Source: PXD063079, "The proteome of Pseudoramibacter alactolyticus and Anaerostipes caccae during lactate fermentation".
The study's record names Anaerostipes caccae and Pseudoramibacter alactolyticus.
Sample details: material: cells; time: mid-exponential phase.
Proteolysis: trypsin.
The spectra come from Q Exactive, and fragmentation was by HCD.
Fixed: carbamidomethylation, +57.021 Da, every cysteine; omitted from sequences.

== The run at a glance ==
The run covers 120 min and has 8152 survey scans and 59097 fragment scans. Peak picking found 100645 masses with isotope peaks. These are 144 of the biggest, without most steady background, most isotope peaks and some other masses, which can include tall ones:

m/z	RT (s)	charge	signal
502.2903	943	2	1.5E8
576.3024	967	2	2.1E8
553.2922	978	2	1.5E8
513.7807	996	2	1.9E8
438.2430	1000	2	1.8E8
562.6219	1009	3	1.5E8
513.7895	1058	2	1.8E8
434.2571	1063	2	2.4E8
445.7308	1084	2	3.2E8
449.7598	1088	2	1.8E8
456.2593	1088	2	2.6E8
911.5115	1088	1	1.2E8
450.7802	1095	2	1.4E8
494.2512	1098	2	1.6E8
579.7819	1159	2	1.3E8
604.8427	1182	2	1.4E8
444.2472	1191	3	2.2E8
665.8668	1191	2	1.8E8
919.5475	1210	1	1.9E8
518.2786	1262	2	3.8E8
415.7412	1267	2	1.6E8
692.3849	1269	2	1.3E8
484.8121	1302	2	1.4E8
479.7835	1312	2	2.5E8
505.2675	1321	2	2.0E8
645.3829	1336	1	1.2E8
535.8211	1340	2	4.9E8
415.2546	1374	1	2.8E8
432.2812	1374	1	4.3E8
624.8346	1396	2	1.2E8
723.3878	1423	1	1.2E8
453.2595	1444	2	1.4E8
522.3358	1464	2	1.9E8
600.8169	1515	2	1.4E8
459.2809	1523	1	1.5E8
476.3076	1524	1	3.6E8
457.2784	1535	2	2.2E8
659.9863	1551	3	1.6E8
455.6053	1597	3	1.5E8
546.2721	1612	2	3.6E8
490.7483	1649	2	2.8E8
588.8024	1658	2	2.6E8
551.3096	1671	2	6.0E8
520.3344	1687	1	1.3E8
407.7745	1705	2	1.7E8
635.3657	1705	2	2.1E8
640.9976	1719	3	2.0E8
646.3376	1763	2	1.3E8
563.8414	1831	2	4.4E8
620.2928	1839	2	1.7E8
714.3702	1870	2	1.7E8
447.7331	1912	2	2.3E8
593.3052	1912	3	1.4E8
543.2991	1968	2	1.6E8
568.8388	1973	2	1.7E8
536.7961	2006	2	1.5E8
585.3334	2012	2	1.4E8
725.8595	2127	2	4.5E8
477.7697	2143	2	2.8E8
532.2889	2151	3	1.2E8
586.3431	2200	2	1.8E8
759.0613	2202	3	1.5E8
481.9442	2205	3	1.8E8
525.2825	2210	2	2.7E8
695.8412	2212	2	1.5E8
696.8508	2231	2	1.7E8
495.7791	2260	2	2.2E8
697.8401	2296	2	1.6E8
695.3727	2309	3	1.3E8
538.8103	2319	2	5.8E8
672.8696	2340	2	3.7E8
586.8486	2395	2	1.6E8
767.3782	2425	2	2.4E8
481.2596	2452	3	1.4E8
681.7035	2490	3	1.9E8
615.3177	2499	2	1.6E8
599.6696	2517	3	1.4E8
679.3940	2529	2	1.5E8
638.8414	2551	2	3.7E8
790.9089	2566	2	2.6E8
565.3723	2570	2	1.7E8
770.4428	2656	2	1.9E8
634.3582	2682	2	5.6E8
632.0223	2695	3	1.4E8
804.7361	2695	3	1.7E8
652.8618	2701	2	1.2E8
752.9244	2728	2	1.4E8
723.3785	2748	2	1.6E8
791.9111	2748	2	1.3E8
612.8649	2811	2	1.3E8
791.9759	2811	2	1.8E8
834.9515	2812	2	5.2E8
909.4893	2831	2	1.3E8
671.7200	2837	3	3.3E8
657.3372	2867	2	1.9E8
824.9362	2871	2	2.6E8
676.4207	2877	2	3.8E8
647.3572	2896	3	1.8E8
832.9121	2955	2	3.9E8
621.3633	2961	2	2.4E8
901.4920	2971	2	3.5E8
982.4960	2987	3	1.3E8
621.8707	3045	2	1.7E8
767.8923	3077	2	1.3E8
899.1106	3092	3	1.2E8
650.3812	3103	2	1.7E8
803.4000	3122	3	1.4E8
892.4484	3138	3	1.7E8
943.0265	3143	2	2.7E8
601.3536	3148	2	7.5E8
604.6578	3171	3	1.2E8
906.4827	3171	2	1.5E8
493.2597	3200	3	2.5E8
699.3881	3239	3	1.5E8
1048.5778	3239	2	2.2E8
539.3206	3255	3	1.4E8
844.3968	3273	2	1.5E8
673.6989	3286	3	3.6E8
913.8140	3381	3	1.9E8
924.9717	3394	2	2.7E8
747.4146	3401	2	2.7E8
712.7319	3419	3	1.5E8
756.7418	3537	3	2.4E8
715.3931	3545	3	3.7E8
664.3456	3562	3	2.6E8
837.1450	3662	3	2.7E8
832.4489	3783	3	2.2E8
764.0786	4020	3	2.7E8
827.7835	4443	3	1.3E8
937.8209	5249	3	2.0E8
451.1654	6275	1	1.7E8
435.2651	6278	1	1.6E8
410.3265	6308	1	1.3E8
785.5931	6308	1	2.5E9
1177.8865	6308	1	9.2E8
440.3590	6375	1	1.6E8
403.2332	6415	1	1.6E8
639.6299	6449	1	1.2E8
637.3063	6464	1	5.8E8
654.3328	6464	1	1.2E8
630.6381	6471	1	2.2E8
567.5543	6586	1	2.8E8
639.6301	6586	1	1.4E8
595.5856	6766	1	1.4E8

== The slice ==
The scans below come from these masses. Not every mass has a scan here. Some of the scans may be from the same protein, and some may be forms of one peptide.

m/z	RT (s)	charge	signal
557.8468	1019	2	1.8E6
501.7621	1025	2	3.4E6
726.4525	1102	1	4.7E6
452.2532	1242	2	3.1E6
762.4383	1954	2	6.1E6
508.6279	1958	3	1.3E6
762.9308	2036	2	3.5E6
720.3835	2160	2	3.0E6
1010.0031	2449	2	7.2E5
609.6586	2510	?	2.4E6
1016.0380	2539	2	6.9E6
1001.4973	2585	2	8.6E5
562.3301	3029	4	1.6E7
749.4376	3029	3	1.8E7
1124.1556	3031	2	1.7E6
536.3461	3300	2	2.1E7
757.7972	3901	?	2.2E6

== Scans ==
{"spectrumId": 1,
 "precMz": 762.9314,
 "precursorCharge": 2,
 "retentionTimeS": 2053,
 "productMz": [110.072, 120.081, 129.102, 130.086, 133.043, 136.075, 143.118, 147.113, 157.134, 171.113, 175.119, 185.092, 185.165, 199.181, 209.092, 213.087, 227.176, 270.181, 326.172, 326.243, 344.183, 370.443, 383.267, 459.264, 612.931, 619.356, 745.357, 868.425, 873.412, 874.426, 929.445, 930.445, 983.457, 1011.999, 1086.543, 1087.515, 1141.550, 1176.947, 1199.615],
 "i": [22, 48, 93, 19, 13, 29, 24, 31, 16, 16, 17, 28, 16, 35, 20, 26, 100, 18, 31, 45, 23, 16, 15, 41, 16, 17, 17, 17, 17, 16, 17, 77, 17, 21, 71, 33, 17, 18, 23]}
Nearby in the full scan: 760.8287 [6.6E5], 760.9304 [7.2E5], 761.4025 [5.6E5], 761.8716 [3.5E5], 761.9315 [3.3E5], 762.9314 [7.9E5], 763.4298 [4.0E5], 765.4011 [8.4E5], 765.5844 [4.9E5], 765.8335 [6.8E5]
Candidate sequences:
1. ILVIGVGGAGNN(+0.98)AVNR (fair, 75%)
2. ILVIGVGGAGNNAVN(+0.98)R (speculative, 10%)
3. ILVIGVGGAGN(+0.98)NAVNR (speculative, 5%)
Same sequence; the site is what is uncertain.
Source protein: Cell division protein FtsZ (ftsZ, B0M8Y3, Anaerostipes caccae)
Fragment assignments (top candidate): 175.119 y_1 | 199.181 a_2 | 227.176 b_2 | 270.181 int(VIG) | 326.243 b_3 | 383.267 int(LVIG) | 459.264 y_4 | 745.357 y_7 | 873.412 y_9 | 930.445 y_10 | 1086.543 y_12 | 1199.615 y_13

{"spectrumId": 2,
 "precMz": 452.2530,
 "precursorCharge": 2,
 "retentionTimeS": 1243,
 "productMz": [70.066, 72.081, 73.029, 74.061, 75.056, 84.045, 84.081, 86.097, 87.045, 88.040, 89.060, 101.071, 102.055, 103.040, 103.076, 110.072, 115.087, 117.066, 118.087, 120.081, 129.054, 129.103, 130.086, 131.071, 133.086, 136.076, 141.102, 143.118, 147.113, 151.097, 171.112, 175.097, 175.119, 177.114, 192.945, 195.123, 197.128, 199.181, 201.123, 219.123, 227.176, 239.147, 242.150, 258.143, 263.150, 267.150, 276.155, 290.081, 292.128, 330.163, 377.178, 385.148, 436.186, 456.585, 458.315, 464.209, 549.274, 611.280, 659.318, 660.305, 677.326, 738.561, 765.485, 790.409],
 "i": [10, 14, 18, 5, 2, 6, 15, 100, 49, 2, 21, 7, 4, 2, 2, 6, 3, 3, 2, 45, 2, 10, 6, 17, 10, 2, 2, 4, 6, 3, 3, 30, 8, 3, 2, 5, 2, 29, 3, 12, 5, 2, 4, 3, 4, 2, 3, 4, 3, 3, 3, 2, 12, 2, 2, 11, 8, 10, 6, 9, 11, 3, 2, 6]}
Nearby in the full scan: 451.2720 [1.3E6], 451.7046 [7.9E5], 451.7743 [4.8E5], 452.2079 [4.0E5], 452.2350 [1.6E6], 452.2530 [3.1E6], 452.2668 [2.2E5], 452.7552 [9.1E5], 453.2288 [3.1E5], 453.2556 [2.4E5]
Candidate sequences:
1. LLQICEK (firm, 99%)
Source protein: Cell division protein FtsZ (ftsZ, B0M8Y3, Anaerostipes caccae)
Fragment assignments: 84.045 imm(E-H2O) | 84.081 imm(K-NH3) | 86.097 imm(L/I) | 101.071 imm(Q) | 102.055 imm(E) | 129.103 y_1-H2O | 130.086 y_1-NH3 | 147.113 y_1 | 199.181 a_2 | 227.176 b_2 | 258.143 y_2-H2O | 276.155 y_2 | 330.163 y_5-H2O++ | 436.186 y_3 | 549.274 y_4 | 659.318 y_5-H2O | 660.305 y_5-NH3 | 677.326 y_5 | 790.409 y_6
Probably co-isolated: SGFFSSDR [z=2] - 175.119 y_1 | 292.128 b_3 | 377.178 y_3 | 464.209 y_4 | 611.280 y_5

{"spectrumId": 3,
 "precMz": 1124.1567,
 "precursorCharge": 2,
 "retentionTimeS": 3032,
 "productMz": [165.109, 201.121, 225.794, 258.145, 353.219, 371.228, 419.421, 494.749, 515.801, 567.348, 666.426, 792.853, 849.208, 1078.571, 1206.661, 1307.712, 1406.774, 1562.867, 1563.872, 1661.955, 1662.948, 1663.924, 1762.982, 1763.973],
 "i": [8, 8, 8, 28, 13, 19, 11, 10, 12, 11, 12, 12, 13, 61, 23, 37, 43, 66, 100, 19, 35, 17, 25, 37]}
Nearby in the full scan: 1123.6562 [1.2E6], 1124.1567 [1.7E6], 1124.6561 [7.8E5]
Candidate sequences:
1. SLGILTVGVVTKPFTFEGKPR with an M+1 precursor (firm, 99%)
Source protein: Cell division protein FtsZ (ftsZ, B0M8Y3, Anaerostipes caccae)
Fragment assignments: 201.121 b_2 | 258.145 b_3 | 353.219 b_4-H2O | 371.228 b_4 | 567.348 b_6-H2O | 666.426 b_7-H2O | 1078.571 y_9 | 1206.661 y_10 | 1307.712 y_11 | 1406.774 y_12 | 1562.867 y_14 | 1563.872 y_14 M+1 | 1762.982 y_16 | 1763.973 y_16 M+1

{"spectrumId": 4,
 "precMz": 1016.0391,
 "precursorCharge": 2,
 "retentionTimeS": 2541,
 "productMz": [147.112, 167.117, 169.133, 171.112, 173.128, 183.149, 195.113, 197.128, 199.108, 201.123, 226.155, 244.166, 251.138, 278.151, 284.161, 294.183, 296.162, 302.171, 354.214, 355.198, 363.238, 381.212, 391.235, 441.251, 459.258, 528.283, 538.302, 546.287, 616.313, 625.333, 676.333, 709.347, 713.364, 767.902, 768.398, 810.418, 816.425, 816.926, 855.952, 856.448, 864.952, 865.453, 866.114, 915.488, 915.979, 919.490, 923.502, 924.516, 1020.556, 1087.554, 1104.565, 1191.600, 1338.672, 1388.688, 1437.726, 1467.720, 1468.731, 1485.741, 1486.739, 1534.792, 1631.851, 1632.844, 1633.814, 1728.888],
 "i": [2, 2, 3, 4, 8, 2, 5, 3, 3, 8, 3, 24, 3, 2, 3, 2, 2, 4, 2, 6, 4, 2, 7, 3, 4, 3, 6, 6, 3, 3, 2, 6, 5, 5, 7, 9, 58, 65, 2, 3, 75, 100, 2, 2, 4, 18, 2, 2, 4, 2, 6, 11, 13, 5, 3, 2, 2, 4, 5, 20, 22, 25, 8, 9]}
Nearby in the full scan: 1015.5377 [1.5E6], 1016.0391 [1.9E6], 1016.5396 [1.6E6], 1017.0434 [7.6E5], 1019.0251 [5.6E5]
Candidate sequences:
1. SITPPPVFSGQPIYSSQPK with an M+1 precursor (firm, 99%)
Source protein: Cell division protein FtsZ (ftsZ, B0M8Y3, Anaerostipes caccae)
Fragment assignments: 147.112 y_1 | 167.117 int(PP-CO) | 169.133 int(PV-CO) | 171.112 int(TP-CO) | 173.128 a_2 | 195.113 int(PP) | 197.128 int(PV) | 199.108 int(TP) | 201.123 b_2 | 226.155 y_2-H2O | 244.166 y_2 | 278.151 int(TPP-H2O) | 284.161 b_3-H2O | 294.183 int(PPV) | 296.162 int(TPP) | 302.171 b_3 | 354.214 y_3-H2O | 355.198 y_3-NH3 | 381.212 b_4-H2O | 391.235 int(PPPV) | 441.251 y_4-H2O | 459.258 y_4 | 528.283 y_5-H2O | 538.302 int(PPPVF) | 546.287 y_5 | 616.313 int(PVFSGQ) | 625.333 int(PPPVFS) | 676.333 int(PIYSSQ) | 709.347 y_6 | 767.902 y_14++ | 768.398 y_14++ M+1 | 816.425 y_15++ | 816.926 y_15++ M+1 | 855.952 y_16-H2O++ | 856.448 y_16-NH3++ | 864.952 y_16++ | 865.453 y_16++ M+1 | 915.488 y_17++ | 919.490 y_8 | 1087.554 y_10-NH3 | 1104.565 y_10 | 1191.600 y_11 | 1338.672 y_12 | 1437.726 y_13 | 1534.792 y_14 | 1631.851 y_15 | 1632.844 y_15 M+1 | 1728.888 y_16

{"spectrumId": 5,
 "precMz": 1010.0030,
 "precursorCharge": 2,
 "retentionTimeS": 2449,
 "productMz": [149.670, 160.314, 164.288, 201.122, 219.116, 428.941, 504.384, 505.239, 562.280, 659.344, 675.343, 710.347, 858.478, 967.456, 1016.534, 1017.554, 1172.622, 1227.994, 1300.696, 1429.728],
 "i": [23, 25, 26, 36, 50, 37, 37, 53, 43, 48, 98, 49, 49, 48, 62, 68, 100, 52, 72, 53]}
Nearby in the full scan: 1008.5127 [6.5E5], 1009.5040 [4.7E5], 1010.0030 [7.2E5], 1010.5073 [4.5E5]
Candidate sequences:
1. M(+15.99)VDENIQGVELVGINTDR with an M+1 precursor (good, 90%)
Source protein: Cell division protein FtsZ (ftsZ, B0M8Y3, Anaerostipes caccae)
Fragment assignments: 219.116 a_2 | 505.239 y_4 | 675.343 y_6 | 1016.534 y_9 | 1172.622 y_11 | 1300.696 y_12

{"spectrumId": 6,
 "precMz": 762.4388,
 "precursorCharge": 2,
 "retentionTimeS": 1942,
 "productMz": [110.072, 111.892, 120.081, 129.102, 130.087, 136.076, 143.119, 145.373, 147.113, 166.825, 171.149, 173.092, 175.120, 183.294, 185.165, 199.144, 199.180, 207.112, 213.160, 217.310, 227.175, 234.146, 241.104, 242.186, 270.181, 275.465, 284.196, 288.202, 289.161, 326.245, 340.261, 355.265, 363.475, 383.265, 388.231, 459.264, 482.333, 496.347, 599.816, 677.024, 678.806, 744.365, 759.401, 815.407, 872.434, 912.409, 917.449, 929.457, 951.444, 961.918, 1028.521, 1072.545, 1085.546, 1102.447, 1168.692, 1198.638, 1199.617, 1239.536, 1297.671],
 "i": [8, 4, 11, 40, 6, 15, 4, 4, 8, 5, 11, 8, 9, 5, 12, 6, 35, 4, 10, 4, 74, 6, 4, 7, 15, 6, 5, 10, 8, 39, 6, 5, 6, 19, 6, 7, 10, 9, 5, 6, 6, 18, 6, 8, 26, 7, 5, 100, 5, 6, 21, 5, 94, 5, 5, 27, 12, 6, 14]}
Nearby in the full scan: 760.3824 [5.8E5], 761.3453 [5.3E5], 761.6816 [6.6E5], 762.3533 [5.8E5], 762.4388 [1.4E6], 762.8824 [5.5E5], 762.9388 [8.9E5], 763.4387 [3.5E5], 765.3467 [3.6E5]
Candidate sequences:
1. ILVIGVGGAGNNAVNR (firm, 99%)
Source protein: Cell division protein FtsZ (ftsZ, B0M8Y3, Anaerostipes caccae)
Fragment assignments: 175.120 y_1 | 185.165 int(LV-CO) | 199.180 a_2 | 213.160 int(LV) | 227.175 b_2 | 270.181 int(VIG) | 289.161 y_2 | 326.245 b_3 | 383.265 int(LVIG) | 388.231 y_3 | 459.264 y_4 | 496.347 b_5 | 599.816 y_13++ | 744.365 y_7 | 815.407 y_8 | 872.434 y_9 | 929.457 y_10 | 1028.521 y_11 | 1085.546 y_12 | 1198.638 y_13

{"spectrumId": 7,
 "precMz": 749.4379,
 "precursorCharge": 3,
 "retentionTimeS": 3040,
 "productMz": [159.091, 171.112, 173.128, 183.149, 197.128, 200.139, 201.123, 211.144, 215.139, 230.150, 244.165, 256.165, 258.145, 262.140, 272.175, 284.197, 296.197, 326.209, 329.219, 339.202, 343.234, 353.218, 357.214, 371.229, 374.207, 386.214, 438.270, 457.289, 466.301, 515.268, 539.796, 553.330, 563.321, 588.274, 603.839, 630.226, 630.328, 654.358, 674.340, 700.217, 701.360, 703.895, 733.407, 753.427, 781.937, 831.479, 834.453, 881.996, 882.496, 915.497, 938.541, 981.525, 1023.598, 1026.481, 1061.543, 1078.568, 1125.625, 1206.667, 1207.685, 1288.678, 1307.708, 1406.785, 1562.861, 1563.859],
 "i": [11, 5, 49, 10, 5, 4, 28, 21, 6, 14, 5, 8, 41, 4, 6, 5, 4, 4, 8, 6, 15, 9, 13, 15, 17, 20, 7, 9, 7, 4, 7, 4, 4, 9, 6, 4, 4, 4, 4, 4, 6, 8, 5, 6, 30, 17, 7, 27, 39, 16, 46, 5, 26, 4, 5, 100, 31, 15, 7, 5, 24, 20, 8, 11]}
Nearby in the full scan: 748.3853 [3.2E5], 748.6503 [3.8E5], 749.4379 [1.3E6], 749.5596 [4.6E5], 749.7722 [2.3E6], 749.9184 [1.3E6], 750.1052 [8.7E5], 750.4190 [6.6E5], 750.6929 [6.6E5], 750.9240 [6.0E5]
Candidate sequences:
1. SLGILTVGVVTKPFTFEGKPR (firm, 99%)
Source protein: Cell division protein FtsZ (ftsZ, B0M8Y3, Anaerostipes caccae)
Fragment assignments: 171.112 int(LG) | 173.128 a_2 | 197.128 int(LT-H2O) | 201.123 b_2 | 215.139 int(LT) | 230.150 a_3 | 256.165 int(VGV) | 258.145 b_3 | 272.175 y_2 | 284.197 int(LGI) | 329.219 int(VTK) | 343.234 a_4 | 353.218 b_4-H2O | 357.214 int(TVGV) | 371.229 b_4 | 457.289 y_4 | 466.301 b_5-H2O | 539.796 y_9++ | 603.839 y_10++ | 654.358 y_11++ | 703.895 y_12++ | 733.407 y_6 | 753.427 y_13++ | 781.937 y_14++ | 831.479 y_15++ | 834.453 y_7 | 881.996 y_16++ | 882.496 y_16++ M+1 | 915.497 b_18-NH3++ | 938.541 y_17++ | 981.525 y_8 | 1023.598 y_19++ | 1061.543 y_9-NH3 | 1078.568 y_9 | 1206.667 y_10 | 1307.708 y_11 | 1406.785 y_12 | 1562.861 y_14 | 1563.859 y_14 M+1

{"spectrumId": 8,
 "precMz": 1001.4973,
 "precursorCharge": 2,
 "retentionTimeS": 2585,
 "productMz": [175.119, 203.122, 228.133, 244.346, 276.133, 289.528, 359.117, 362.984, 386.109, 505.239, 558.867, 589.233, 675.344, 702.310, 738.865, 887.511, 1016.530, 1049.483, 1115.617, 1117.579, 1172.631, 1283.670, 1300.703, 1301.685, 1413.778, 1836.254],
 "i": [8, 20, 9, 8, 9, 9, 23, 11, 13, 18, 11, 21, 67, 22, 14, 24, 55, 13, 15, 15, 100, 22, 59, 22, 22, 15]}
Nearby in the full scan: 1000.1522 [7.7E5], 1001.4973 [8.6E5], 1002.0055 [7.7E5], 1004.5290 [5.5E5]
Candidate sequences:
1. MVDENIQGVELVGINTDR (firm, 99%)
Source protein: Cell division protein FtsZ (ftsZ, B0M8Y3, Anaerostipes caccae)
Fragment assignments: 175.119 y_1 | 203.122 a_2 | 228.133 int(NI) | 505.239 y_4 | 589.233 b_5 | 675.344 y_6 | 702.310 b_6 | 887.511 y_8 | 1016.530 y_9 | 1115.617 y_10 | 1172.631 y_11 | 1283.670 y_12-NH3 | 1300.703 y_12 | 1413.778 y_13

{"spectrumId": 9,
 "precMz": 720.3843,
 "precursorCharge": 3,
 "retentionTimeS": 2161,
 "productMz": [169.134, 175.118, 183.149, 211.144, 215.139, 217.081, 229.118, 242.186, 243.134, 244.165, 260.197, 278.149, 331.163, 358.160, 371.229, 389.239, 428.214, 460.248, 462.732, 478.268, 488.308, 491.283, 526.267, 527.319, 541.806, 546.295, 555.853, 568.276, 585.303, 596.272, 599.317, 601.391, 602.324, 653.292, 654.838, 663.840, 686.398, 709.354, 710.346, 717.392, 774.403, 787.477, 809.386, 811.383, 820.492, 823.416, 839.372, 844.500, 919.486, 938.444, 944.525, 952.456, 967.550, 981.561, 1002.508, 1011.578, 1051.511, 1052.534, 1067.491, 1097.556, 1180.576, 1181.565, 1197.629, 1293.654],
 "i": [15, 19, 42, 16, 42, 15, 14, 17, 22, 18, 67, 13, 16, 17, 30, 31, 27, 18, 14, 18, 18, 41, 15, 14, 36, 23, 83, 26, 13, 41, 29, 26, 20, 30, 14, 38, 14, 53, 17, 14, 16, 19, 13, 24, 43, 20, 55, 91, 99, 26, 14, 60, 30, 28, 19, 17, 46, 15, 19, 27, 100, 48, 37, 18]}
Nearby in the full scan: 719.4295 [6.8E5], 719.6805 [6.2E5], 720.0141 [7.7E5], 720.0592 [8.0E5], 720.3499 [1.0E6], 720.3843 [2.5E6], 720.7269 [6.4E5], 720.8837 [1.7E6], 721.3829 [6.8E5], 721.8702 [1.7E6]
Candidate sequences:
1. KSITPPPVFSGQ(+0.98)PIYSSQPK (fair, 65%)
2. KSITPPPVFSGQPIYSSQPK with an M+1 precursor (speculative, 10%)
The 1 Da shift has two readings: isotope or deamidation.
Source protein: Cell division protein FtsZ (ftsZ, B0M8Y3, Anaerostipes caccae), if the peptide is right
Fragment assignments (top candidate): 244.165 y_2 | 460.248 y_8++ | 527.319 b_5 | 546.295 y_5 | 709.354 y_6 | 717.392 b_14-NH3++ | 820.492 b_8 | 919.486 y_8 | 967.550 b_9

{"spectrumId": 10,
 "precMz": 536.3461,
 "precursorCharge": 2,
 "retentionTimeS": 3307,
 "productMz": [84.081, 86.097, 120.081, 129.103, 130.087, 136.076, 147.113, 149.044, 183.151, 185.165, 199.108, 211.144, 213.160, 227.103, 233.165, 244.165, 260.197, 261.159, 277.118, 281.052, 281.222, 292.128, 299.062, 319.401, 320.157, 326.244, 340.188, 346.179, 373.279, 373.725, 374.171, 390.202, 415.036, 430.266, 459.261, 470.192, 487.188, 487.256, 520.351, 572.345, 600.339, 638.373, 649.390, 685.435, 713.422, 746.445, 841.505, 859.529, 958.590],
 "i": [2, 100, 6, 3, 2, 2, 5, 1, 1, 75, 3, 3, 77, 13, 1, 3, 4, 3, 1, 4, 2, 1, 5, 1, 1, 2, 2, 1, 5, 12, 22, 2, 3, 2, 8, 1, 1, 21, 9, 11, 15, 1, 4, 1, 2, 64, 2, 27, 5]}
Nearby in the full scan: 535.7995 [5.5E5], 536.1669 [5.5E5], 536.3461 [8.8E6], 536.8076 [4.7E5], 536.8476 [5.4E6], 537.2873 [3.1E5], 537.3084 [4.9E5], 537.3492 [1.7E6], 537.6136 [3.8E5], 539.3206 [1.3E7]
Candidate sequences:
1. IVIPEFLLK (firm, 99%)
Source protein: Cell division protein FtsZ (ftsZ, B0M8Y3, Anaerostipes caccae)
Fragment assignments: 84.081 imm(K-NH3) | 86.097 imm(L/I) | 120.081 imm(F) | 129.103 y_1-H2O | 130.087 y_1-NH3 | 147.113 y_1 | 183.151 int(IP-CO) | 185.165 a_2 | 199.108 int(PE-CO) | 211.144 int(IP) | 213.160 b_2 | 227.103 int(PE) | 233.165 int(FL-CO) | 260.197 y_2 | 261.159 int(FL) | 277.118 int(EF) | 326.244 b_3 | 340.188 int(IPE) | 373.279 y_3 | 373.725 y_6++ | 374.171 int(PEF) | 390.202 int(EFL) | 430.266 y_7++ | 487.256 int(IPEF) | 520.351 y_4 | 600.339 int(PEFLL) | 649.390 y_5 | 746.445 y_6 | 859.529 y_7 | 958.590 y_8

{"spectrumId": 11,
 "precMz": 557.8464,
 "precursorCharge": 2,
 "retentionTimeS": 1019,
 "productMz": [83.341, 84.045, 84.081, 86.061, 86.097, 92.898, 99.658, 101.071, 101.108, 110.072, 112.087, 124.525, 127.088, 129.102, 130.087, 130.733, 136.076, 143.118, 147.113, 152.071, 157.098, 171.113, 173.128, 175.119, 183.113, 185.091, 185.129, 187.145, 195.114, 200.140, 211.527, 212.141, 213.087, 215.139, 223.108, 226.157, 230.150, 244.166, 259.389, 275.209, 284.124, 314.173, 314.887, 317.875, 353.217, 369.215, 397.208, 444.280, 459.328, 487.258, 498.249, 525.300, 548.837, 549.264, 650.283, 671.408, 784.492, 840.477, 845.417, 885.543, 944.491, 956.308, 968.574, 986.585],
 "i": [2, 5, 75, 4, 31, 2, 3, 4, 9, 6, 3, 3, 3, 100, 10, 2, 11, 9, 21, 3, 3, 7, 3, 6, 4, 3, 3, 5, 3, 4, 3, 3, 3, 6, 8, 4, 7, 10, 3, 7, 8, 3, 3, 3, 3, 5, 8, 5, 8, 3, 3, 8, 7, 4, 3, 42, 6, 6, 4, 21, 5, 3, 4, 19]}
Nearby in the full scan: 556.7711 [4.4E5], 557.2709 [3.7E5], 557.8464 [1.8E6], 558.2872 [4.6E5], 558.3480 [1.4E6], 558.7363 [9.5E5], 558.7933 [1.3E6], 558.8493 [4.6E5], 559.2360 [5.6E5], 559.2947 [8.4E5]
Candidate sequences:
1. KTTIPDALKK (firm, 99%)
Source protein: Cell division protein FtsZ (ftsZ, B0M8Y3, Anaerostipes caccae)
Fragment assignments: 84.081 imm(K-NH3) | 86.097 imm(L/I) | 101.108 a_1 | 129.102 y_1-H2O | 130.087 y_1-NH3 | 147.113 y_1 | 212.141 b_2-H2O | 230.150 b_2 | 275.209 y_2 | 284.124 int(PDA) | 314.173 b_3-NH3 | 397.208 int(IPDA) | 444.280 b_4 | 459.328 y_4 | 525.300 int(PDALK) | 548.837 precursor-H2O++ | 671.408 y_6 | 784.492 y_7 | 840.477 b_8 | 885.543 y_8 | 968.574 b_9 | 986.585 y_9

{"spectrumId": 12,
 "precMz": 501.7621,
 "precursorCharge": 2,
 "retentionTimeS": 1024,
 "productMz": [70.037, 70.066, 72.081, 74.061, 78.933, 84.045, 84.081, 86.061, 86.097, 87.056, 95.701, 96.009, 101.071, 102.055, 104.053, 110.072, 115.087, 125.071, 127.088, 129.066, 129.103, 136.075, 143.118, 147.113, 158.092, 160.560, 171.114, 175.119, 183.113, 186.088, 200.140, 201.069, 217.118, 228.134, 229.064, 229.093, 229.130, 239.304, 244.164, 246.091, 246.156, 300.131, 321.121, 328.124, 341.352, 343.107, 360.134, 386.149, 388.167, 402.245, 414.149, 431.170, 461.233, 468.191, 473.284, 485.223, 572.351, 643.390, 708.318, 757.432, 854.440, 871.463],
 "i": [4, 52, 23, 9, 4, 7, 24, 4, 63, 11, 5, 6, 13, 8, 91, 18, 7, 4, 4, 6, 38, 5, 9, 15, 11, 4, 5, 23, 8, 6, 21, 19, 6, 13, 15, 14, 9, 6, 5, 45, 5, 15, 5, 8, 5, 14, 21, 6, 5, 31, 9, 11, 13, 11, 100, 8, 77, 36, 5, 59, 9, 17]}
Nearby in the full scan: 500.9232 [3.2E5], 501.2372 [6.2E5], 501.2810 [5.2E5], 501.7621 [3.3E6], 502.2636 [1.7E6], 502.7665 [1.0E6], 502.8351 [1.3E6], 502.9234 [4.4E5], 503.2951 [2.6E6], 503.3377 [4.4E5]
Candidate sequences:
1. MNNAVAGVAR (firm, 99%)
Source protein: Cell division protein FtsZ (ftsZ, B0M8Y3, Anaerostipes caccae)
Fragment assignments: 72.081 imm(V) | 87.056 imm(N) | 101.071 int(AG-CO) | 104.053 imm(M) | 129.066 int(AG) | 143.118 int(AV-CO) | 158.092 y_1-NH3 | 171.114 int(AV) | 175.119 y_1 | 186.088 int(NA) | 228.134 int(VAG) | 229.064 b_2-NH3 | 229.093 int(NN) | 229.130 y_2-NH3 | 246.091 b_2 | 246.156 y_2 | 300.131 int(NNA) | 343.107 b_3-NH3 | 360.134 b_3 | 402.245 y_4 | 414.149 b_4-NH3 | 431.170 b_4 | 473.284 y_5 | 572.351 y_6 | 643.390 y_7 | 757.432 y_8 | 854.440 y_9-NH3

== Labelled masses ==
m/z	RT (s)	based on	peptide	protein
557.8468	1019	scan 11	KTTIPDALKK	ftsZ
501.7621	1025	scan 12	MNNAVAGVAR	ftsZ
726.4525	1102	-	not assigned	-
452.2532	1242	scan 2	LLQICEK	ftsZ
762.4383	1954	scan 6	ILVIGVGGAGNNAVNR	ftsZ
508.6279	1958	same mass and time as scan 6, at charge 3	ILVIGVGGAGNNAVNR	ftsZ
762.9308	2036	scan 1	ILVIGVGGAGNN(+0.98)AVNR (site uncertain)	ftsZ
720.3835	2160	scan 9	KSITPPPVFSGQ(+0.98)PIYSSQPK (uncertain)	ftsZ, if the peptide is right
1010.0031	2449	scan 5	M(+15.99)VDENIQGVELVGINTDR with an M+1 precursor	ftsZ
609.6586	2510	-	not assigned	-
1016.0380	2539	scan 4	SITPPPVFSGQPIYSSQPK with an M+1 precursor	ftsZ
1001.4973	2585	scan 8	MVDENIQGVELVGINTDR	ftsZ
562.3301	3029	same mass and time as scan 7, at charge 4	SLGILTVGVVTKPFTFEGKPR	ftsZ
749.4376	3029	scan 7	SLGILTVGVVTKPFTFEGKPR	ftsZ
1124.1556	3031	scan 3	SLGILTVGVVTKPFTFEGKPR with an M+1 precursor	ftsZ
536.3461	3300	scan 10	IVIPEFLLK	ftsZ
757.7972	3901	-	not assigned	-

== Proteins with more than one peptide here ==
- Scans 1, 2, 3, 4, 5, 6, 7, 8, 10, 11 and 12: 8 peptides of Cell division protein FtsZ (ftsZ, B0M8Y3, Anaerostipes caccae). These scans cover residues 11-44, 120-150, 166-182, 321-339 and 367-375 of its 379 residues. Scan 9 may belong here too.